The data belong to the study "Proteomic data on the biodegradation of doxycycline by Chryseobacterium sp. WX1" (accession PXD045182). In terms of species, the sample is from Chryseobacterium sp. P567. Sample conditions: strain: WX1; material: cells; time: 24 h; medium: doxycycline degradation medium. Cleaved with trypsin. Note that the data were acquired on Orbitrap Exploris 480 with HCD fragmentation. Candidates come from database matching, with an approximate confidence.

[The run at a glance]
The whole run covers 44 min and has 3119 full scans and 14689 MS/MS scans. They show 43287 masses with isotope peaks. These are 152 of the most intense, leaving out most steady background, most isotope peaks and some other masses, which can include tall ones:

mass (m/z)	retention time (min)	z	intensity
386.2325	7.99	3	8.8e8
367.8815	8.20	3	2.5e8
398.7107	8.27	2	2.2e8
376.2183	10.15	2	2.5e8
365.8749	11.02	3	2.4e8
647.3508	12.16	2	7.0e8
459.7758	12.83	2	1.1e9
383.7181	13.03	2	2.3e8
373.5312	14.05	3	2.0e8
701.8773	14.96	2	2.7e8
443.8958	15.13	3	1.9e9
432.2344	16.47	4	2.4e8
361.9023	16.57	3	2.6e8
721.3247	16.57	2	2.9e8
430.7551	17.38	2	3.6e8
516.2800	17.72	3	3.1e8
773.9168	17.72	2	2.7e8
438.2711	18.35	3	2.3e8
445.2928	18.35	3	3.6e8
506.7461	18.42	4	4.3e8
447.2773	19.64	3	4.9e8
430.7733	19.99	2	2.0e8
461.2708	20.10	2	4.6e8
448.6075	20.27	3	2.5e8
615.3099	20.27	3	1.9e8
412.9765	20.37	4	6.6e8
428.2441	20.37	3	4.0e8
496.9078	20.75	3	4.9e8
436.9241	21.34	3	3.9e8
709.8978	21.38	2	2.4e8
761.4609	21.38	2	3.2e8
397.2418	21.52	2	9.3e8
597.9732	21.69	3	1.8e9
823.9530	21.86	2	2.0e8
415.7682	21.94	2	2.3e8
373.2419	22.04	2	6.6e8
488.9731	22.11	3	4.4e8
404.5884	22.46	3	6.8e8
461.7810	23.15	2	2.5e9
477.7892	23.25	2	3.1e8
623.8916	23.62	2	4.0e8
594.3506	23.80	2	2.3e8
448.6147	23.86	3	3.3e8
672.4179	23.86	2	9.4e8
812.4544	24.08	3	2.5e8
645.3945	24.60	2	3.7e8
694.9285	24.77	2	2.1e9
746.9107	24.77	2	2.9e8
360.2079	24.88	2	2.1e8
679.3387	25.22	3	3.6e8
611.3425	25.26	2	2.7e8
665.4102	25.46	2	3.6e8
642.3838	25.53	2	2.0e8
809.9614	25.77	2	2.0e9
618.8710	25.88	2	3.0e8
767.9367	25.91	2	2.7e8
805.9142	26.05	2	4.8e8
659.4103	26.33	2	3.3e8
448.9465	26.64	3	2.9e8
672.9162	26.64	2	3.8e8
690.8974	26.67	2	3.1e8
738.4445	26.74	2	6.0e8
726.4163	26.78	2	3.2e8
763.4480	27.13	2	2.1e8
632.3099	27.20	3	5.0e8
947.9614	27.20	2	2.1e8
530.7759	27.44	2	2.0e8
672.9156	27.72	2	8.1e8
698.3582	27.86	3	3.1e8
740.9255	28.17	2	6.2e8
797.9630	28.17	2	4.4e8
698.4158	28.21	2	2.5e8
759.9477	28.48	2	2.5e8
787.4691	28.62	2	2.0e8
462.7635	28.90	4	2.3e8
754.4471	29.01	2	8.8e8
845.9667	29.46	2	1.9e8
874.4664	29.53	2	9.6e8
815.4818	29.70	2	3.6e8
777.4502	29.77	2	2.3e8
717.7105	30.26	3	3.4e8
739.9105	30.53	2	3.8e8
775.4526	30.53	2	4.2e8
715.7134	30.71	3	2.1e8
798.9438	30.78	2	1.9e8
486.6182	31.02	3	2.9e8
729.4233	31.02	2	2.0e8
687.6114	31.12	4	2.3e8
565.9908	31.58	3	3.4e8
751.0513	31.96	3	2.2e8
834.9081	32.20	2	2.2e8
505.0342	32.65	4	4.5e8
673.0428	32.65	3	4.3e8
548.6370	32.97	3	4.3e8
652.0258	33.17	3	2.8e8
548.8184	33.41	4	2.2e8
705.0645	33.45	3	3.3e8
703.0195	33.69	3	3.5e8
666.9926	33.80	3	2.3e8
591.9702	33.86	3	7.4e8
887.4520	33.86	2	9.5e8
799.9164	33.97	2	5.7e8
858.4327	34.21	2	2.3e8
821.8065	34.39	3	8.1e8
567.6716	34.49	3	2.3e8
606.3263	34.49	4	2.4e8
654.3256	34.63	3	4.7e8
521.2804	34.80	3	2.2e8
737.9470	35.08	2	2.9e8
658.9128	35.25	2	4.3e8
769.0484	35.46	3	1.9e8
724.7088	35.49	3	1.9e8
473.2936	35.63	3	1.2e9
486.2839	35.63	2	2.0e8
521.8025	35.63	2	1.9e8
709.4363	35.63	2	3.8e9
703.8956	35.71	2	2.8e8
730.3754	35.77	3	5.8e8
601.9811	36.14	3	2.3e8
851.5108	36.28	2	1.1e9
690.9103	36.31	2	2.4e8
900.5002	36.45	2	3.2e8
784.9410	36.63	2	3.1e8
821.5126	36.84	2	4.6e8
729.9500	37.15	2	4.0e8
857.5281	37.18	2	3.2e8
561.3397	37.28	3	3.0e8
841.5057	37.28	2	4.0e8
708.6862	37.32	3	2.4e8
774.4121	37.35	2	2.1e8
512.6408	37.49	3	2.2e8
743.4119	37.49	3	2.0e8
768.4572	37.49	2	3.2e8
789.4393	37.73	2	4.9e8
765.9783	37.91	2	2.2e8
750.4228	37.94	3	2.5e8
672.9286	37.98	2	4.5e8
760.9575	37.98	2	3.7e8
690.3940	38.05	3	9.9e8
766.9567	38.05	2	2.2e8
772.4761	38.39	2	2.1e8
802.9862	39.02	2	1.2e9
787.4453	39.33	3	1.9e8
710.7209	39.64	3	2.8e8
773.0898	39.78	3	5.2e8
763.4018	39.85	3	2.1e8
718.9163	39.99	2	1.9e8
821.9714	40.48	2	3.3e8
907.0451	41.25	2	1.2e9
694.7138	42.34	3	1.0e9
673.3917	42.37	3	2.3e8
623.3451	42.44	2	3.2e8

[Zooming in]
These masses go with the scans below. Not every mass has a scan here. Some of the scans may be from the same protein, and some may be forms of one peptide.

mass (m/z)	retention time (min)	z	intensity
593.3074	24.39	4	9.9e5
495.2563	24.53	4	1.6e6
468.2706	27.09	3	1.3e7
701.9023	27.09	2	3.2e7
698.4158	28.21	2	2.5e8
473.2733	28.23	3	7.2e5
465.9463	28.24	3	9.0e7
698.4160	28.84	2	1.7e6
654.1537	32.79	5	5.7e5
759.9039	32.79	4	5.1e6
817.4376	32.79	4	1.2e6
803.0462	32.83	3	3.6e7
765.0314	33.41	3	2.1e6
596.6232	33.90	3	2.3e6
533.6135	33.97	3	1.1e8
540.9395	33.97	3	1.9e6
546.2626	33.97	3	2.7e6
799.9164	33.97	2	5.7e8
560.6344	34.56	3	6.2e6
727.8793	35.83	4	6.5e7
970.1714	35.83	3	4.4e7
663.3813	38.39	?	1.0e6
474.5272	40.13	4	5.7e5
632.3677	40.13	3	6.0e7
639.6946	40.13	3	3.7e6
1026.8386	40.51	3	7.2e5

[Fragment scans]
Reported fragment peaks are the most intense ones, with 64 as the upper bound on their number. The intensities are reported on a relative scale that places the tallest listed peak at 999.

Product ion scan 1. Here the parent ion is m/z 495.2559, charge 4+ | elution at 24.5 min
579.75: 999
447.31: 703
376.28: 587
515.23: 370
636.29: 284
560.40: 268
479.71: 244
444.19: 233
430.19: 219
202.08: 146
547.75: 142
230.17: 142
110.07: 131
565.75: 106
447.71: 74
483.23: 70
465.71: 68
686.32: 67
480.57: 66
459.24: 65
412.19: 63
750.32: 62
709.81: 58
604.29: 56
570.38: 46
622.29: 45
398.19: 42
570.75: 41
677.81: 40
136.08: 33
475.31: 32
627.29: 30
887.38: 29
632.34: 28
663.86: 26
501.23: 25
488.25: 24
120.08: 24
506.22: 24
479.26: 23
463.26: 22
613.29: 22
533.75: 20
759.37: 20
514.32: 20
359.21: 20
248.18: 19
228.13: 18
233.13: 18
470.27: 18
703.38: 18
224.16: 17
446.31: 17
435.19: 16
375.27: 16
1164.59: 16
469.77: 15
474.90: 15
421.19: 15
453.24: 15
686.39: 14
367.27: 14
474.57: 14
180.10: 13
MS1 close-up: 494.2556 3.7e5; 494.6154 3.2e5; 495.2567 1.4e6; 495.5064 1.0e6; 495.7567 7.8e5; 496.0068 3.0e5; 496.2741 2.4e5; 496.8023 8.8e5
Peptide candidates: {"(tmt)-EEM(ox)DHAAELM(ox)IAK(tmt)": "very strong"}
From: Citrate synthase (EG352_17360, A0A1Z3W7E1, Chryseobacterium indologenes)
Peak annotations:
376.28,y1
447.31,y2
224.16,y2++
560.40,y3
359.21,b1
488.25,b2
750.32,b4
887.38,b5
444.19,b5++
479.71,b6++
515.23,b7++
579.75,b8++
636.29,b9++
709.81,b10++
686.32,b4-CH4SO
435.19,b5-H2O++
506.22,b7-H2O++
570.75,b8-H2O++
627.29,b9-H2O++
479.26,p-CH4SO++++
110.07,immonium H
230.17,intact tag

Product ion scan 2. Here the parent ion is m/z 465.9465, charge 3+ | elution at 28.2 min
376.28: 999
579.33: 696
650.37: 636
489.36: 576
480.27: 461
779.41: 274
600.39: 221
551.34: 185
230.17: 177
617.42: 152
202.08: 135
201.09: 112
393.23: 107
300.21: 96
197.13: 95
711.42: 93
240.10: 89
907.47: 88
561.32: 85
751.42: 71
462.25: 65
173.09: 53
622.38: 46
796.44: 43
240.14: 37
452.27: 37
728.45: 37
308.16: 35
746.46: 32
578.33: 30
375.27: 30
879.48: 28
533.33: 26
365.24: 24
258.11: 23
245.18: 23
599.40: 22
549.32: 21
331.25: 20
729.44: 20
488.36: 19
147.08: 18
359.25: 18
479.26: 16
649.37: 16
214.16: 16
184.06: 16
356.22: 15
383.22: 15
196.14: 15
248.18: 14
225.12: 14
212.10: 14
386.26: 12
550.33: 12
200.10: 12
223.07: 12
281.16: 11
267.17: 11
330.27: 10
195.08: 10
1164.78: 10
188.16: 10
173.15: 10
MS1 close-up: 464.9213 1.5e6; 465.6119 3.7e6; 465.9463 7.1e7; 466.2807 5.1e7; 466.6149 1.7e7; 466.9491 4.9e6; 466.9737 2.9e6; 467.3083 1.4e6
Peptide candidates: {"(tmt)-YSVAEQLK(tmt)": "very strong"}
From: Cytosol non-specific dipeptidase (EU348_15410, A0A411DQ37, Chryseobacterium indologenes)
Peak annotations:
376.28,y1
489.36,y2
245.18,y2++
617.42,y3
746.46,y4
393.23,b1
480.27,b2
579.33,b3
650.37,b4
779.41,b5
907.47,b6
359.25,y1-NH3
599.40,y3-H2O
600.39,y3-NH3
728.45,y4-H2O
729.44,y4-NH3
462.25,b2-H2O
561.32,b3-H2O
365.24,a1
452.27,a2
551.34,a3
622.38,a4
751.42,a5
879.48,a6
173.09,internal-AE-CO
201.09,internal-AE
240.10,internal-EQ-H2O
258.11,internal-EQ
230.17,intact tag

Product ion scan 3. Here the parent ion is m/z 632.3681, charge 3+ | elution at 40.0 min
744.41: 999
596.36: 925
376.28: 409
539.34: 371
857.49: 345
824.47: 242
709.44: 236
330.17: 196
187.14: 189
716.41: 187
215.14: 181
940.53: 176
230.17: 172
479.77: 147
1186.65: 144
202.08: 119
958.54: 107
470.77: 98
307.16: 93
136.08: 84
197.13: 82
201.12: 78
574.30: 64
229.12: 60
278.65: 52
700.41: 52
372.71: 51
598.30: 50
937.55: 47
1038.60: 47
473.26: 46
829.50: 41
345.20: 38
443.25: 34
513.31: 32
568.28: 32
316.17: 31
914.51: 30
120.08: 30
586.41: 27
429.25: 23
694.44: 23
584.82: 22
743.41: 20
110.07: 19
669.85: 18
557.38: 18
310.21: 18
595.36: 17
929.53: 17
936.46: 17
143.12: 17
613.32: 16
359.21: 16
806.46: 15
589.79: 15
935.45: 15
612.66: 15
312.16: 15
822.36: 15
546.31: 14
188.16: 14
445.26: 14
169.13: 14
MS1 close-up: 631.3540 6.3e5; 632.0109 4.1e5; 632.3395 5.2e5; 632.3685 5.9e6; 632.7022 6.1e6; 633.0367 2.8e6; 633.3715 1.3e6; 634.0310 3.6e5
Peptide candidates: {"(tmt)-DQTGLITLDLGYK(tmt)": "very strong"}
From: Citrate synthase (EG352_17360, A0A1Z3W7E1, Chryseobacterium indologenes)
Peak annotations:
376.28,y1
539.34,y2
596.36,y3
709.44,y4
824.47,y5
937.55,y6
1038.60,y7
345.20,b1
473.26,b2
574.30,b3
744.41,b5
857.49,b6
958.54,b7
1186.65,b9
806.46,y5-H2O
613.32,b4-H2O
940.53,b7-H2O
445.26,a2
546.31,a3
716.41,a5
829.50,a6
187.14,internal-IT-CO
197.13,internal-IT-H2O
201.12,internal-LD-CO
215.14,internal-IT
229.12,internal-LD
312.16,internal-TLD-H2O
330.17,internal-TLD
443.25,internal-ITLD
136.08,immonium Y
230.17,intact tag

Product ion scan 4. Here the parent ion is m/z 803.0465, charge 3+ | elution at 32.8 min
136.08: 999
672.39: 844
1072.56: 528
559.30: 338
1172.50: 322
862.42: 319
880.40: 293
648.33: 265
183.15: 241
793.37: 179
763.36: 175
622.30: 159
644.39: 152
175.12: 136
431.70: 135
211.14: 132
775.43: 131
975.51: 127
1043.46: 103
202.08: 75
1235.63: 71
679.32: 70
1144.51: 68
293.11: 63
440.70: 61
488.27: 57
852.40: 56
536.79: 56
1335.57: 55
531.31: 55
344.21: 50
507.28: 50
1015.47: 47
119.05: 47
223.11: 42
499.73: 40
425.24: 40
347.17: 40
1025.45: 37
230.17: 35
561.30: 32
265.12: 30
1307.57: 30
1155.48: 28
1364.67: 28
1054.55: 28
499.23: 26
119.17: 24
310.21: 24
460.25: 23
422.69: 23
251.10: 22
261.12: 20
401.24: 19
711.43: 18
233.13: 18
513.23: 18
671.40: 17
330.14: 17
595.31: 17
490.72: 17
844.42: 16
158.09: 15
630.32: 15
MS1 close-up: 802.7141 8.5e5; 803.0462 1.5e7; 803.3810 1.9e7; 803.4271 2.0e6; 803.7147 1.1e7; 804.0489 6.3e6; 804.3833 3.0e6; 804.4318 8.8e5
Peptide candidates: {"(tmt)-NYDGNSYEYPIVDSTIGDR": "very strong"}
From: Citrate synthase (EG352_17360, A0A1Z3W7E1, Chryseobacterium indologenes)
Peak annotations:
175.12,y1
347.17,y3
460.25,y4
561.30,y5
648.33,y6
763.36,y7
862.42,y8
975.51,y9
1072.56,y10
536.79,y10++
1235.63,y11
1364.67,y12
344.21,b1
507.28,b2
622.30,b3
679.32,b4
793.37,b5
880.40,b6
1043.46,b7
1172.50,b8
1335.57,b9
158.09,y1-NH3
330.14,y3-NH3
630.32,y6-H2O
844.42,y8-H2O
1054.55,y10-H2O
1025.45,b7-H2O
1155.48,b8-NH3
852.40,a6
1015.47,a7
1144.51,a8
1307.57,a9
183.15,internal-PI-CO
211.14,internal-PI
223.11,internal-SY-CO
233.13,internal-YP-CO
251.10,internal-SY
261.12,internal-YP
265.12,internal-YE-CO
293.11,internal-YE
310.21,internal-PIV
425.24,internal-PIVD
136.08,immonium Y
230.17,intact tag

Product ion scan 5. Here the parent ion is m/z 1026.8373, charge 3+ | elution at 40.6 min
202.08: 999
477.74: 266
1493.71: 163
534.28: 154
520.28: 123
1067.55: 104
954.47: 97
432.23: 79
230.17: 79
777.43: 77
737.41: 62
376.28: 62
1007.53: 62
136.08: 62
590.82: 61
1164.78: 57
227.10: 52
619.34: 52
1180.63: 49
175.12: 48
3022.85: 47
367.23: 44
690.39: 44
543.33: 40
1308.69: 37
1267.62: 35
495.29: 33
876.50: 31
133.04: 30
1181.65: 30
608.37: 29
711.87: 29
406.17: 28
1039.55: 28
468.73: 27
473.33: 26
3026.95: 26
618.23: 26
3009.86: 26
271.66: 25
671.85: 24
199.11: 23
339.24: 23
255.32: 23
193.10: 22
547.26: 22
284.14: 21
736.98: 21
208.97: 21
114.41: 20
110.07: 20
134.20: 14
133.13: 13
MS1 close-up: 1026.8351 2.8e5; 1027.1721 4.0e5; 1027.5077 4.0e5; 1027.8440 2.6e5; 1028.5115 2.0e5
Peptide candidates: {"(tmt)-HAGLEC(cam)GIIGANYPEMEMVSFGPTIR": "very strong"}
From: Cytosol non-specific dipeptidase (EU348_15410, A0A411DQ37, Chryseobacterium indologenes)
Peak annotations:
175.12,y1
543.33,y5
690.39,y6
777.43,y7
876.50,y8
1007.53,y9
1267.62,y11
1493.71,y13
367.23,b1
495.29,b3
608.37,b4
737.41,b5
954.47,b7
477.74,b7++
1067.55,b8
534.28,b8++
1180.63,b9
590.82,b9++
619.34,b10++
1308.69,b11
711.87,b12++
468.73,b7-H2O++
339.24,a1
1039.55,a8
199.11,internal-PT
227.10,internal-PE
406.17,internal-GANY
618.23,internal-PEMEM
110.07,immonium H
133.04,immonium C(cam)
136.08,immonium Y
230.17,intact tag

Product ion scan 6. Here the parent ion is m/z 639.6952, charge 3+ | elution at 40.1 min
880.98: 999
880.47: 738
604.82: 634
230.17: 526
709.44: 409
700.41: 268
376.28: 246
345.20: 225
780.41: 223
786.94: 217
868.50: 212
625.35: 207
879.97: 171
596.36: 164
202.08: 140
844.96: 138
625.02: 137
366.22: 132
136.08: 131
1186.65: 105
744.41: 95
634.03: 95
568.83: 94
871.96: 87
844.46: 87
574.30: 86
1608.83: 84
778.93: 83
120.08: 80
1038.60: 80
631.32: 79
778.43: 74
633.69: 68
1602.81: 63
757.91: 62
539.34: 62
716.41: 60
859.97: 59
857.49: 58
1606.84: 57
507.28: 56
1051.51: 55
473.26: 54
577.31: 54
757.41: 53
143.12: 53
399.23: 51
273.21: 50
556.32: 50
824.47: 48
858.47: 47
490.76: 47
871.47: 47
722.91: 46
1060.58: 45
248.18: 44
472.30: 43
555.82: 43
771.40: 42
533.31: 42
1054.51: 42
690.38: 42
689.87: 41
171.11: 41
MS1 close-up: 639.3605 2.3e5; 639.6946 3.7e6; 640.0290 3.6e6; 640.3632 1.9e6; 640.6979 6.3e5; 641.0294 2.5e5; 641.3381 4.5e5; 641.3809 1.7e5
Compared with scan 3, this peptide measures about 21.98 Da heavier. Recurring here: scan 3's b2, b3, b5, b6, y1, y2, y3 and y4. Shifted by that mass: that scan's y7 to 1060.58.
Peptide candidates: {"(tmt)-DQTGLITLDLGYK(tmt) with a sodium ion in place of a proton (+21.982 Da) (unlocalised)": "strong"}
From: Citrate synthase (EG352_17360, A0A1Z3W7E1, Chryseobacterium indologenes)
Peak annotations:
376.28,y1
539.34,y2
596.36,y3
709.44,y4
1060.58,y7
722.91,y11++
786.94,y12++
345.20,b1
473.26,b2
574.30,b3
631.32,b4
744.41,b5
857.49,b6
778.43,y12-NH3++
716.41,a5
633.69,p-H2O+++
136.08,immonium Y
230.17,intact tag
634.03,p-H2O+++ M+1
778.93,y12-NH3++ M+1

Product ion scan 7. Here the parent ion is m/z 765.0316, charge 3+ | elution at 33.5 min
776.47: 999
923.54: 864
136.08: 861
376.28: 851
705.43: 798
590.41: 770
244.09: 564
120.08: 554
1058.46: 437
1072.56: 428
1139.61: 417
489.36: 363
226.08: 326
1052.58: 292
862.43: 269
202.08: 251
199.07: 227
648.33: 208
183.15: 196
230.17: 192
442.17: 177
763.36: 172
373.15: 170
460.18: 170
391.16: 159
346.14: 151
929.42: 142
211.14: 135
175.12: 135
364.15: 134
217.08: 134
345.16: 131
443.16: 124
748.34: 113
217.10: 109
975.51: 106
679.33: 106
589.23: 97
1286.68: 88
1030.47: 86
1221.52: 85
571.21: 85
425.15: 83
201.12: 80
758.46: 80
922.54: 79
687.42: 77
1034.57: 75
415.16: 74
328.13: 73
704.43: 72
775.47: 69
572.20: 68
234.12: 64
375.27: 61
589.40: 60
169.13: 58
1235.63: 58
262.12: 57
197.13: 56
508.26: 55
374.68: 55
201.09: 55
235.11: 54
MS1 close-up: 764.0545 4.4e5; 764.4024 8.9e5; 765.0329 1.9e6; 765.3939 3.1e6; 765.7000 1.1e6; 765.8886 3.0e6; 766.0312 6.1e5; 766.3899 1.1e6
Against scan 4, this peptide measures about 114.04 Da lighter. Recurring here: that scan's y1, y6, y7, y8, y9, y10 and y11. Shifted by that mass: scan 4's b3 to 508.26 (b2 here), b5 to 679.33 (b4 here), b7 to 929.42 (b6 here), b8 to 1058.46 (b7 here), b9 to 1221.52 (b8 here).
Peptide candidates: {"(tmt)-YDGNSYEYPIVDSTIGDR": "very strong"}
From: Citrate synthase (EG352_17360, A0A1Z3W7E1, Chryseobacterium indologenes)
Peak annotations:
175.12,y1
648.33,y6
763.36,y7
862.43,y8
975.51,y9
1072.56,y10
1235.63,y11
508.26,b2
679.33,b4
929.42,b6
1058.46,b7
1221.52,b8
748.34,b5-H2O
1030.47,a7
136.08,immonium Y
230.17,intact tag

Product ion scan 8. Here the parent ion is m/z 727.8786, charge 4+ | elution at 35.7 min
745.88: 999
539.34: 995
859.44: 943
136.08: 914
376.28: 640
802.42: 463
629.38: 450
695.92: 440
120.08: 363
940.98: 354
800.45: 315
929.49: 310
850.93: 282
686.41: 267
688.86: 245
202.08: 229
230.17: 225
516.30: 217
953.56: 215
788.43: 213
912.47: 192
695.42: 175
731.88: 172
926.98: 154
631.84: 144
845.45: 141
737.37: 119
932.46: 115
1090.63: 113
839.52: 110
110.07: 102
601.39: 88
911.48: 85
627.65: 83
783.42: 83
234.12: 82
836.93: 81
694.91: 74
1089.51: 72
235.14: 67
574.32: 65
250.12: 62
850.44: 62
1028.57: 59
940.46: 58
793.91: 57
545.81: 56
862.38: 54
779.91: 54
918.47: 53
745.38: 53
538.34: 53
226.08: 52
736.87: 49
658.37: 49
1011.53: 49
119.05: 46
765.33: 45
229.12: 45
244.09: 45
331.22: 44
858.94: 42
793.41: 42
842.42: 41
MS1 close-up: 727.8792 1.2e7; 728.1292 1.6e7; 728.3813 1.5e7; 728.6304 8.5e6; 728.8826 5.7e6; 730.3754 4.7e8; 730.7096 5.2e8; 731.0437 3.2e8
Peptide candidates: {"(tmt)-TQGLPLNHGDNNLNYVENFYK(tmt)": "very strong"}
From: Citrate synthase (EG352_17360, A0A1Z3W7E1, Chryseobacterium indologenes)
Peak annotations:
376.28,y1
539.34,y2
686.41,y3
800.45,y4
929.49,y5
1028.57,y6
331.22,b1
516.30,b3
629.38,b4
839.52,b6
953.56,b7
1090.63,b8
545.81,b8++
574.32,b9++
631.84,b10++
688.86,b11++
745.88,b12++
802.42,b13++
859.44,b14++
940.98,b15++
783.42,y4-NH3
911.48,y5-H2O
912.47,y5-NH3
1011.53,y6-NH3
736.87,b12-H2O++
737.37,b12-NH3++
793.41,b13-H2O++
793.91,b13-NH3++
850.44,b14-H2O++
850.93,b14-NH3++
932.46,b15-NH3++
601.39,a4
226.08,internal-EN-H2O
229.12,internal-VE
244.09,internal-EN
110.07,immonium H
120.08,immonium F
136.08,immonium Y
230.17,intact tag

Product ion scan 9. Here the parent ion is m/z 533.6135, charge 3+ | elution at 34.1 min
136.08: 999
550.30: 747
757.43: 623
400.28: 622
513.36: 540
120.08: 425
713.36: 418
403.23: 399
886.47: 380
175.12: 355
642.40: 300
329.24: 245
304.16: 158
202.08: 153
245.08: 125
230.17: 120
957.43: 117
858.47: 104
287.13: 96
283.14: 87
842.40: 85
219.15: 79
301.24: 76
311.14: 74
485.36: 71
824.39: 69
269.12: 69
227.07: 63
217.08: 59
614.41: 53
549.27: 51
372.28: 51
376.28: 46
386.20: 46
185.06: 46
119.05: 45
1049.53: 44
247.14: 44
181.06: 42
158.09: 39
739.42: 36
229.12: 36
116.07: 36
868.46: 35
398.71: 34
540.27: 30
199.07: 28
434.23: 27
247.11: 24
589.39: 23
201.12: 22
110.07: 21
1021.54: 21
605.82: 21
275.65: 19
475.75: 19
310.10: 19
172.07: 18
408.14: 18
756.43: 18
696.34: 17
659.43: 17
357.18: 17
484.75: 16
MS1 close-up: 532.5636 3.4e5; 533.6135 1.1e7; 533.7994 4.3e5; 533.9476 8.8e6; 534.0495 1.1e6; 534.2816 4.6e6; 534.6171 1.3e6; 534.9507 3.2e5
Peptide candidates: {"(tmt)-VALEDEYFVER": "very strong"}
From: Citrate synthase (EG352_17360, A0A1Z3W7E1, Chryseobacterium indologenes)
Peak annotations:
175.12,y1
304.16,y2
403.23,y3
550.30,y4
275.65,y4++
713.36,y5
357.18,y5++
842.40,y6
957.43,y7
329.24,b1
400.28,b2
513.36,b3
642.40,b4
757.43,b5
886.47,b6
1049.53,b7
158.09,y1-NH3
287.13,y2-NH3
386.20,y3-NH3
696.34,y5-NH3
824.39,y6-H2O
739.42,b5-H2O
868.46,b6-H2O
301.24,a1
372.28,a2
485.36,a3
614.41,a4
858.47,a6
1021.54,a7
201.12,internal-VE-CO
217.08,internal-ED-CO
219.15,internal-FV-CO
227.07,internal-ED-H2O
229.12,internal-VE
245.08,internal-ED
247.14,internal-FV
283.14,internal-YF-CO
311.14,internal-YF
408.14,internal-DEY
120.08,immonium F
136.08,immonium Y
230.17,intact tag

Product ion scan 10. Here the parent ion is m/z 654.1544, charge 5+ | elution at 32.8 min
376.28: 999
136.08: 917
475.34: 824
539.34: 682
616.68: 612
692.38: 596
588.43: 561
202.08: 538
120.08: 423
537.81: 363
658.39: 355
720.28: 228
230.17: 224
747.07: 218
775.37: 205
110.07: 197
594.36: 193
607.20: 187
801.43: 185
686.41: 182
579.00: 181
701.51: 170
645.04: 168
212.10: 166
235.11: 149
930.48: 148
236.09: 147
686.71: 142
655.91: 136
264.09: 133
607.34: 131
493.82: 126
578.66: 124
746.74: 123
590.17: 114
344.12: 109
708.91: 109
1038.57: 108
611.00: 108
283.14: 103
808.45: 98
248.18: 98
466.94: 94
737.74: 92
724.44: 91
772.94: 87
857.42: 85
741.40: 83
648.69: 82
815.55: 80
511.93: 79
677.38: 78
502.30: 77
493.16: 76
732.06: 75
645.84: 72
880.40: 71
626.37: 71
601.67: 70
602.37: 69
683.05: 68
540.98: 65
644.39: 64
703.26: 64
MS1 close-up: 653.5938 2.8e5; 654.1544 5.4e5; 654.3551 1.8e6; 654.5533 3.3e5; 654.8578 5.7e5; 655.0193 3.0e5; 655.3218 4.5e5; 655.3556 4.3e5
Against scan 8, the neutral mass is about 358.25 Da heavier. Recurring here: that scan's y1, y2 and y3.
Peptide candidates: {"(tmt)-K(tmt)TQGLPLNHGDNNLNYVEN(deam)FYK(tmt)": "strong"}
From: Citrate synthase (EG352_17360, A0A1Z3W7E1, Chryseobacterium indologenes)
Peak annotations:
376.28,y1
539.34,y2
686.41,y3
801.43,y4
930.48,y5
493.82,b5++
655.91,b8++
724.44,b9++
502.30,b10+++
578.66,b12+++
616.68,b13+++
692.38,b15+++
746.74,b16+++
344.12,internal-DNN
110.07,immonium H
120.08,immonium F
136.08,immonium Y
230.17,intact tag
579.00,b12+++ M+1
747.07,b16+++ M+1

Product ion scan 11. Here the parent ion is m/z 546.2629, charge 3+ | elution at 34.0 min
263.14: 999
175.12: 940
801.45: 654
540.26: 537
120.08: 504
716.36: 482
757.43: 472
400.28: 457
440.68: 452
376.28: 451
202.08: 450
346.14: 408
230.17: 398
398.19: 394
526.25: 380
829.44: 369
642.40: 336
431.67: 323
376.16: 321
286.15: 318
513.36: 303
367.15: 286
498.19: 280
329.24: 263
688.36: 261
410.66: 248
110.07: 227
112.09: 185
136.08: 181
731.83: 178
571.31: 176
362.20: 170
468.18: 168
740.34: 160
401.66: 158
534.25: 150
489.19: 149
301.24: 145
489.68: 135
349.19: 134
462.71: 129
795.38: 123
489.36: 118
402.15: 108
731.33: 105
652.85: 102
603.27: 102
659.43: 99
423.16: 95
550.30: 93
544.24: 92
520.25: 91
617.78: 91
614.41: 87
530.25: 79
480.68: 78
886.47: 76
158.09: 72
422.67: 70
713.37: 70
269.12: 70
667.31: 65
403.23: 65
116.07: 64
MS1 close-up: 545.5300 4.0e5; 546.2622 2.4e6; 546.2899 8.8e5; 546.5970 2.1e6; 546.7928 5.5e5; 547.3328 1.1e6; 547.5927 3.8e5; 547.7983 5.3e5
Peptide candidates: unknown

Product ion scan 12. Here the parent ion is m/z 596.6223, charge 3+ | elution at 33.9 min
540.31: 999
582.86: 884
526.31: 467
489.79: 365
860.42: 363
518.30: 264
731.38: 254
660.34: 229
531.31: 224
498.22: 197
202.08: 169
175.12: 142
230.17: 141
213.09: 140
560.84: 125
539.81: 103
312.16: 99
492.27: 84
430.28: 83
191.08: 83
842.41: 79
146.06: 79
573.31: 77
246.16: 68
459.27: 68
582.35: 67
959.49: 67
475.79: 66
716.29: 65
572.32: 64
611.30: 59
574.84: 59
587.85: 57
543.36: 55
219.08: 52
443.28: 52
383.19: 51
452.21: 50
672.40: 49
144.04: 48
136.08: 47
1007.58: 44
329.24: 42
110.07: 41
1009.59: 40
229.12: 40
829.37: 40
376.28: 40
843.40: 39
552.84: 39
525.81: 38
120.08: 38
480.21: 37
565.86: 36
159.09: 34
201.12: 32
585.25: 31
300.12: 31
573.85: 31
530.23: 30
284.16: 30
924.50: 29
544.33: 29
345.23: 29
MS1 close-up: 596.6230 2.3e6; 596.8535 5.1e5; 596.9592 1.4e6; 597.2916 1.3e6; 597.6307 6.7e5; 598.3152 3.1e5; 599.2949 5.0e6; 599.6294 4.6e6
Peptide candidates: {"MSPDVADLVEASNNVAR": "very strong"}
From: Cytosol non-specific dipeptidase (EU348_15410, A0A411DQ37, Chryseobacterium indologenes)
Peak annotations:
175.12,y1
246.16,y2
345.23,y3
459.27,y4
573.31,y5
660.34,y6
731.38,y7
860.42,y8
959.49,y9
219.08,b2
530.23,b5
716.29,b7
829.37,b8
842.41,y8-H2O
843.40,y8-NH3
191.08,a2
300.12,internal-SPD
312.16,internal-PDV
383.19,internal-PDVA
498.22,internal-PDVAD
611.30,internal-PDVADL

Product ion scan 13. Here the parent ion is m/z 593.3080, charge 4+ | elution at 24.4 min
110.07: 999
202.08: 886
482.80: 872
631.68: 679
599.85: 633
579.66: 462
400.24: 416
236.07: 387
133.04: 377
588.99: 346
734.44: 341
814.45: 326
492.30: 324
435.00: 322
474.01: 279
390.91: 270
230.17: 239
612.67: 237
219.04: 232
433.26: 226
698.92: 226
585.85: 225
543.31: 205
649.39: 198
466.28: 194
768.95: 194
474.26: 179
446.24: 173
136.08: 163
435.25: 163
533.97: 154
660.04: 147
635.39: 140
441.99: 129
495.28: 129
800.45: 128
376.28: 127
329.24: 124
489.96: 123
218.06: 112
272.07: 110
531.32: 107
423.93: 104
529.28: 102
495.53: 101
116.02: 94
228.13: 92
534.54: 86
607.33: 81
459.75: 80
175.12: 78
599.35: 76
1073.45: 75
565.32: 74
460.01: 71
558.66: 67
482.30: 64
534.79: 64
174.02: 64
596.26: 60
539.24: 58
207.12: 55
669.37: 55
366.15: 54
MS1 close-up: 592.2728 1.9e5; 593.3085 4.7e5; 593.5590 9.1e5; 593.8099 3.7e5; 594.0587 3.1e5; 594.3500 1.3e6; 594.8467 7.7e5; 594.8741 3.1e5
Peptide candidates: {"(tmt)-FTEK(tmt)PHVVAC(cam)HAGLEC(cam)G": "very strong"}
From: Cytosol non-specific dipeptidase (EU348_15410, A0A411DQ37, Chryseobacterium indologenes)
Peak annotations:
236.07,y2
1073.45,y10
607.33,b3
482.80,b4++
531.32,b5++
599.85,b6++
400.24,b6+++
649.39,b7++
433.26,b7+++
698.92,b8++
466.28,b8+++
734.44,b9++
489.96,b9+++
814.45,b10++
543.31,b10+++
588.99,b11+++
612.67,b12+++
631.68,b13+++
669.37,b14+++
218.06,y2-H2O
110.07,immonium H
133.04,immonium C(cam)
230.17,intact tag

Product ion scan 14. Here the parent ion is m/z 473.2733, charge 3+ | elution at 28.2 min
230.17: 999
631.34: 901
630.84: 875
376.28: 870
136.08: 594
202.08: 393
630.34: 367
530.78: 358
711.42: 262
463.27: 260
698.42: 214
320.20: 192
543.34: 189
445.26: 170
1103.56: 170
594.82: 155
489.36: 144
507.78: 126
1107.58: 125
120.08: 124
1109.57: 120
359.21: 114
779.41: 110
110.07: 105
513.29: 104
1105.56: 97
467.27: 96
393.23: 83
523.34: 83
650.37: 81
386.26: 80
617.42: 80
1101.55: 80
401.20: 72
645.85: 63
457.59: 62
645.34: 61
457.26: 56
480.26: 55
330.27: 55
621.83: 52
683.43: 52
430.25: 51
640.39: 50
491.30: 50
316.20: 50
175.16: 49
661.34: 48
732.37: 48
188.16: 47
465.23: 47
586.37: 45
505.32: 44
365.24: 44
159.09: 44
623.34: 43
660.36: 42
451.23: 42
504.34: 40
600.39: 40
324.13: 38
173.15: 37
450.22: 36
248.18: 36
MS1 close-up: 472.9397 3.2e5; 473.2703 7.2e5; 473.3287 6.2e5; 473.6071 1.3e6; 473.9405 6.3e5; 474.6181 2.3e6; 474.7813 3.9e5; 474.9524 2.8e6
Compared with scan 2, the neutral mass is about 21.98 Da heavier. The peaks in common include scan 2's b1, b2, b4, y1, y2 and y3.
Peptide candidates: {"(tmt)-YSVAEQLK(tmt) with a sodium ion in place of a proton (+21.982 Da) (unlocalised)": "strong"}
From: Cytosol non-specific dipeptidase (EU348_15410, A0A411DQ37, Chryseobacterium indologenes)
Peak annotations:
376.28,y1
489.36,y2
617.42,y3
513.29,y7++
393.23,b1
480.26,b2
650.37,b4
600.39,y3-NH3
365.24,a1
467.27,p-H2O+++
136.08,immonium Y
230.17,intact tag

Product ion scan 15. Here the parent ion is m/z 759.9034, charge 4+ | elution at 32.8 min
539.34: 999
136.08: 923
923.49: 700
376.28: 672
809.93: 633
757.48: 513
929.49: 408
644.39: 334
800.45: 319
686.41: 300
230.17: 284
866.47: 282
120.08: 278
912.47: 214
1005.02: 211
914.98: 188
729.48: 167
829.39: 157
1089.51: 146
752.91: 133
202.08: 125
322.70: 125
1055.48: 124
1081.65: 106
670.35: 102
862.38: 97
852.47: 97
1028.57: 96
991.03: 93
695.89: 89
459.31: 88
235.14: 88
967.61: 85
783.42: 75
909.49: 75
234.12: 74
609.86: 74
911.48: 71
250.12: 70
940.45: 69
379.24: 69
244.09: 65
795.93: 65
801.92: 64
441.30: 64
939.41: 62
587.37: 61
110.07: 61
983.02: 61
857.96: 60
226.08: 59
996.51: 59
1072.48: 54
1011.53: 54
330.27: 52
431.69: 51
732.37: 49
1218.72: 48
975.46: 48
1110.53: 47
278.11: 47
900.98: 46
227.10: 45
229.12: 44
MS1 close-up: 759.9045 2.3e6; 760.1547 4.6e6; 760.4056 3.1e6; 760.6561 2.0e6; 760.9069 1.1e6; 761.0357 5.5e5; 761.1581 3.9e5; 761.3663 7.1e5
Compared with scan 8, the neutral mass is about 128.10 Da heavier. Shared peaks include scan 8's y1, y2, y3, y4, y5 and y6. Moved by the same mass: that scan's b1 to 459.31 (b2 here), b3 to 644.39 (b4 here), b4 to 757.48 (b5 here), b6 to 967.61 (b7 here), b7 to 1081.65 (b8 here).
Peptide candidates: {"K(tmt)TQGLPLNHGDNNLNYVENFYK(tmt)": "moderate", "(tmt)-KTQGLPLNHGDNNLNYVENFYK(tmt)": "very weak"}
From: Citrate synthase (EG352_17360, A0A1Z3W7E1, Chryseobacterium indologenes)
Peak annotations under the best match:
376.28,y1
539.34,y2
686.41,y3
800.45,y4
929.49,y5
1028.57,y6
459.31,b2
587.37,b3
644.39,b4
322.70,b4++
757.48,b5
379.24,b5++
967.61,b7
1081.65,b8
1218.72,b9
609.86,b9++
695.89,b11++
752.91,b12++
809.93,b13++
866.47,b14++
923.49,b15++
1005.02,b16++
670.35,b16+++
783.42,y4-NH3
911.48,y5-H2O
912.47,y5-NH3
1011.53,y6-NH3
441.30,b2-H2O
857.96,b14-NH3++
914.98,b15-NH3++
996.51,b16-NH3++
330.27,a1
729.48,a5
226.08,internal-EN-H2O
229.12,internal-VE
244.09,internal-EN
250.12,internal-NY-CO
278.11,internal-NY
110.07,immonium H
120.08,immonium F
136.08,immonium Y
230.17,intact tag

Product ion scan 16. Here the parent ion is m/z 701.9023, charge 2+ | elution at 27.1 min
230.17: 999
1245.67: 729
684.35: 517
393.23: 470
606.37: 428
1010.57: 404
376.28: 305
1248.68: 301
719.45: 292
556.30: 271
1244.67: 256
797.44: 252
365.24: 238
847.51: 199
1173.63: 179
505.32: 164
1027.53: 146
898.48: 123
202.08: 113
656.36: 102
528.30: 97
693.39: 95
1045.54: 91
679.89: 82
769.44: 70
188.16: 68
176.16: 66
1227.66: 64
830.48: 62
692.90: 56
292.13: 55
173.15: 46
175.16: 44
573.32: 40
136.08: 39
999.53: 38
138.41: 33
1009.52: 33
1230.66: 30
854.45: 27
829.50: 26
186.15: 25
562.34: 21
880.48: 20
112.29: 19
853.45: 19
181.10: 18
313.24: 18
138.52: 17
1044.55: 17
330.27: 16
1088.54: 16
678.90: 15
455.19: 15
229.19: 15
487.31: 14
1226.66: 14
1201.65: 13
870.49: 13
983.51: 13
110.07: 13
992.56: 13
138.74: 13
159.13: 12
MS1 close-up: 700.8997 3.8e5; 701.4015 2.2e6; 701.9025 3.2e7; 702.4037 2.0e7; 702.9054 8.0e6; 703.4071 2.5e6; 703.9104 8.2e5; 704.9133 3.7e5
Peptide candidates: {"(tmt)-YYQITEK(tmt)": "very strong"}
From: PadR family transcriptional regulator (EU348_03805, A0A411DIY4, Chryseobacterium indologenes)
Peak annotations:
376.28,y1
505.32,y2
606.37,y3
719.45,y4
847.51,y5
1010.57,y6
393.23,b1
556.30,b2
684.35,b3
797.44,b4
898.48,b5
1027.53,b6
487.31,y2-H2O
829.50,y5-H2O
830.48,y5-NH3
992.56,y6-H2O
880.48,b5-H2O
1009.52,b6-H2O
365.24,a1
528.30,a2
656.36,a3
769.44,a4
870.49,a5
999.53,a6
692.90,p-H2O++
693.39,p-NH3++
292.13,internal-YQ
136.08,immonium Y
230.17,intact tag

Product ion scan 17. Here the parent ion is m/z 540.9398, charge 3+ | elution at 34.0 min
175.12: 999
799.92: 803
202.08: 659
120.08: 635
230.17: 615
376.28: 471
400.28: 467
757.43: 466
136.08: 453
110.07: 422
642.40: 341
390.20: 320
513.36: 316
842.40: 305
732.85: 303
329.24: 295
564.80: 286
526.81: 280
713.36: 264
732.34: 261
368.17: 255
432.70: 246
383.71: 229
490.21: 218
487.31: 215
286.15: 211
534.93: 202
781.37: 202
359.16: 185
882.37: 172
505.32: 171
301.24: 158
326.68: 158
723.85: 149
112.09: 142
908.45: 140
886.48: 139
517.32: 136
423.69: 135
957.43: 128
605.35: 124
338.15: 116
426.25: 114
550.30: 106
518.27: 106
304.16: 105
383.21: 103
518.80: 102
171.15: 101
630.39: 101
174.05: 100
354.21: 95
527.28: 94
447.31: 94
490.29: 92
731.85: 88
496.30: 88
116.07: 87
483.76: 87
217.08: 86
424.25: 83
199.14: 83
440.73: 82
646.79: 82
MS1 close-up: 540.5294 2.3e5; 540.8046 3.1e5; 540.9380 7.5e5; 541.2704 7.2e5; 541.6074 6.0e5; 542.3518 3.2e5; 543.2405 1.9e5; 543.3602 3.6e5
Against scan 9, this peptide measures about 21.98 Da heavier. Shared peaks include scan 9's b2, b3, b4, y1, y2, y4, y5 and y6. Shifted by that mass: scan 9's b6 to 908.45.
Peptide candidates: {"(tmt)-VALEDEYFVER and a sodium ion in place of a proton (+21.982 Da), position not fixed by the fragments": "strong"}
From: Citrate synthase (EG352_17360, A0A1Z3W7E1, Chryseobacterium indologenes)
Peak annotations:
175.12,y1
304.16,y2
550.30,y4
713.36,y5
842.40,y6
490.21,y7++
646.79,y10++
329.24,b1
400.28,b2
513.36,b3
642.40,b4
908.45,b6
286.15,y2-H2O
301.24,a1
534.93,p-H2O+++
112.09,immonium R-NH3
120.08,immonium F
136.08,immonium Y
230.17,intact tag

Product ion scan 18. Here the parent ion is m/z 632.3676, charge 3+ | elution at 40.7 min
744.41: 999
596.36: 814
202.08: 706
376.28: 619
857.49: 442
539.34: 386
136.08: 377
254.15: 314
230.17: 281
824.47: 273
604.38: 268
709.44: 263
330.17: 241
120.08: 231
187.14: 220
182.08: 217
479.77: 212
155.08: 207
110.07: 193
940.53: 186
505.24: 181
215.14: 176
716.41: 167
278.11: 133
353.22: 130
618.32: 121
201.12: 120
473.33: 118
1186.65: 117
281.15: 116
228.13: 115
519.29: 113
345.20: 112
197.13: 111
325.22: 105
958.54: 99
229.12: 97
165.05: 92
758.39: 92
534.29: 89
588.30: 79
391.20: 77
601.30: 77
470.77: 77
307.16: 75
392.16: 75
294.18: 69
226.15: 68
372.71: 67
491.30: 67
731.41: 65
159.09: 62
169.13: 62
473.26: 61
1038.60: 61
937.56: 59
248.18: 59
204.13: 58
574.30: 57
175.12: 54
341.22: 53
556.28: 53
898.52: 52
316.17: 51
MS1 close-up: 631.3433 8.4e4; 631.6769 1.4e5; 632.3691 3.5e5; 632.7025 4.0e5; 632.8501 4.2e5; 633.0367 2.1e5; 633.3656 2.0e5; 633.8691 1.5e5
Same precursor as scan 3. Shared peaks include scan 3's b9, y1, y2, y3, y4, y5, y6 and y7.
Peptide candidates: {"(tmt)-DQTGLITLDLGYK(tmt)": "very strong"}
From: Citrate synthase (EG352_17360, A0A1Z3W7E1, Chryseobacterium indologenes)
Peak annotations:
376.28,y1
539.34,y2
596.36,y3
709.44,y4
824.47,y5
937.56,y6
1038.60,y7
345.20,b1
473.26,b2
574.30,b3
744.41,b5
857.49,b6
958.54,b7
1186.65,b9
940.53,b7-H2O
716.41,a5
187.14,internal-IT-CO
197.13,internal-IT-H2O
201.12,internal-LD-CO
215.14,internal-IT
229.12,internal-LD
330.17,internal-TLD
136.08,immonium Y
230.17,intact tag

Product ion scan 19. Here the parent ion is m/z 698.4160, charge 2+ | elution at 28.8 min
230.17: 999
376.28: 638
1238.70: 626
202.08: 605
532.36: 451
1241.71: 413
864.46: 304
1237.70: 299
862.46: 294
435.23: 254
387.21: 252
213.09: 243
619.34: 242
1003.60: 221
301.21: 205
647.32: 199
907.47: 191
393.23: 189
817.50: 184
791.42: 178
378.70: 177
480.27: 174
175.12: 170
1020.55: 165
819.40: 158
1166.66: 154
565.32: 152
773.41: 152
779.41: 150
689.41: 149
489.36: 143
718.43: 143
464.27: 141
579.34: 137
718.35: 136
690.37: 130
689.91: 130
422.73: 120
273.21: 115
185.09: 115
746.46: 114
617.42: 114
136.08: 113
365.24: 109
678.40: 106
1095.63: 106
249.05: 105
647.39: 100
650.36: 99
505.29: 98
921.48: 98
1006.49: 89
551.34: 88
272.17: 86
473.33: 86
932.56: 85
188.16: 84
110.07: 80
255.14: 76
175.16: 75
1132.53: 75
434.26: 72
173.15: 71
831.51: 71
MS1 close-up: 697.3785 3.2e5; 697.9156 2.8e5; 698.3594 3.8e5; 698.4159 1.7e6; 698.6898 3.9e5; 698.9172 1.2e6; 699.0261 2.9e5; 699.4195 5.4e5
The same neutral mass as scan 2, at another charge. Shared peaks include scan 2's b3, b4, b5, b6, y1, y2, y3 and y4.
Peptide candidates: {"(tmt)-YSVAEQLK(tmt)": "very strong"}
From: Cytosol non-specific dipeptidase (EU348_15410, A0A411DQ37, Chryseobacterium indologenes)
Peak annotations:
376.28,y1
489.36,y2
617.42,y3
746.46,y4
817.50,y5
1003.60,y7
393.23,b1
480.27,b2
579.34,b3
650.36,b4
779.41,b5
907.47,b6
1020.55,b7
365.24,a1
551.34,a3
689.41,p-H2O++
689.91,p-NH3++
136.08,immonium Y
230.17,intact tag

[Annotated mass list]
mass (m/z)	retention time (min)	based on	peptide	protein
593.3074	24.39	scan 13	(tmt)-FTEK(tmt)PHVVAC(cam)HAGLEC(cam)G	Cytosol non-specific dipeptidase (A0A411DQ37)
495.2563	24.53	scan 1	(tmt)-EEM(ox)DHAAELM(ox)IAK(tmt)	Citrate synthase (A0A1Z3W7E1)
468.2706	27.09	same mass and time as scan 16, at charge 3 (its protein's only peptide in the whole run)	(tmt)-YYQITEK(tmt)	PadR family transcriptional regulator (A0A411DIY4) (rests on one peptide)
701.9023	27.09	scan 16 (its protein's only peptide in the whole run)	(tmt)-YYQITEK(tmt)	PadR family transcriptional regulator (A0A411DIY4) (rests on one peptide)
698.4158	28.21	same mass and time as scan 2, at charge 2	(tmt)-YSVAEQLK(tmt)	Cytosol non-specific dipeptidase (A0A411DQ37)
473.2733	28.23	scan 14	(tmt)-YSVAEQLK(tmt) and a sodium ion in place of a proton (+21.982 Da), position not fixed by the fragments	Cytosol non-specific dipeptidase (A0A411DQ37)
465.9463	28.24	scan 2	(tmt)-YSVAEQLK(tmt)	Cytosol non-specific dipeptidase (A0A411DQ37)
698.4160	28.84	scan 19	(tmt)-YSVAEQLK(tmt)	Cytosol non-specific dipeptidase (A0A411DQ37)
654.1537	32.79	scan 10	(tmt)-K(tmt)TQGLPLNHGDNNLNYVEN(deam)FYK(tmt)	Citrate synthase (A0A1Z3W7E1)
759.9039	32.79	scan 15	K(tmt)TQGLPLNHGDNNLNYVENFYK(tmt) (site uncertain)	Citrate synthase (A0A1Z3W7E1)
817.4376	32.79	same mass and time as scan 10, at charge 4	(tmt)-K(tmt)TQGLPLNHGDNNLNYVEN(deam)FYK(tmt)	Citrate synthase (A0A1Z3W7E1)
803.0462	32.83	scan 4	(tmt)-NYDGNSYEYPIVDSTIGDR	Citrate synthase (A0A1Z3W7E1)
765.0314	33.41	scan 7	(tmt)-YDGNSYEYPIVDSTIGDR	Citrate synthase (A0A1Z3W7E1)
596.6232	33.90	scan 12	MSPDVADLVEASNNVAR	Cytosol non-specific dipeptidase (A0A411DQ37)
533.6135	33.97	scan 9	(tmt)-VALEDEYFVER	Citrate synthase (A0A1Z3W7E1)
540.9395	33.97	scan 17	(tmt)-VALEDEYFVER with a sodium ion in place of a proton (+21.982 Da) (unlocalised)	Citrate synthase (A0A1Z3W7E1)
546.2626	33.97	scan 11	unknown	-
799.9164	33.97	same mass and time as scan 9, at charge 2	(tmt)-VALEDEYFVER	Citrate synthase (A0A1Z3W7E1)
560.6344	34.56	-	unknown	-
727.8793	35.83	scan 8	(tmt)-TQGLPLNHGDNNLNYVENFYK(tmt)	Citrate synthase (A0A1Z3W7E1)
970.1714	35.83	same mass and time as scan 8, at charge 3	(tmt)-TQGLPLNHGDNNLNYVENFYK(tmt)	Citrate synthase (A0A1Z3W7E1)
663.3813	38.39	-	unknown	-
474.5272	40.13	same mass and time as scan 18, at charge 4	(tmt)-DQTGLITLDLGYK(tmt)	Citrate synthase (A0A1Z3W7E1)
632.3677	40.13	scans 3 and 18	(tmt)-DQTGLITLDLGYK(tmt)	Citrate synthase (A0A1Z3W7E1)
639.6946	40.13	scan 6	(tmt)-DQTGLITLDLGYK(tmt) plus a sodium ion in place of a proton (+21.982 Da), site not determined	Citrate synthase (A0A1Z3W7E1)
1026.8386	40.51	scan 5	(tmt)-HAGLEC(cam)GIIGANYPEMEMVSFGPTIR	Cytosol non-specific dipeptidase (A0A411DQ37)

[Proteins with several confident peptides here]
- Scans 1, 3, 4, 6, 7, 8, 9, 10, 15, 17 and 18: 7 peptides of Citrate synthase (EG352_17360, A0A1Z3W7E1, Chryseobacterium indologenes). These scans cover residues 9-27, 36-48, 156-168, 179-200 and 347-357 of its 428 residues.
- Scans 2, 5, 12, 13, 14 and 19: 4 peptides of Cytosol non-specific dipeptidase (EU348_15410, A0A411DQ37, Chryseobacterium indologenes). These scans cover residues 329-345, 368-375 and 414-449 of its 480 residues.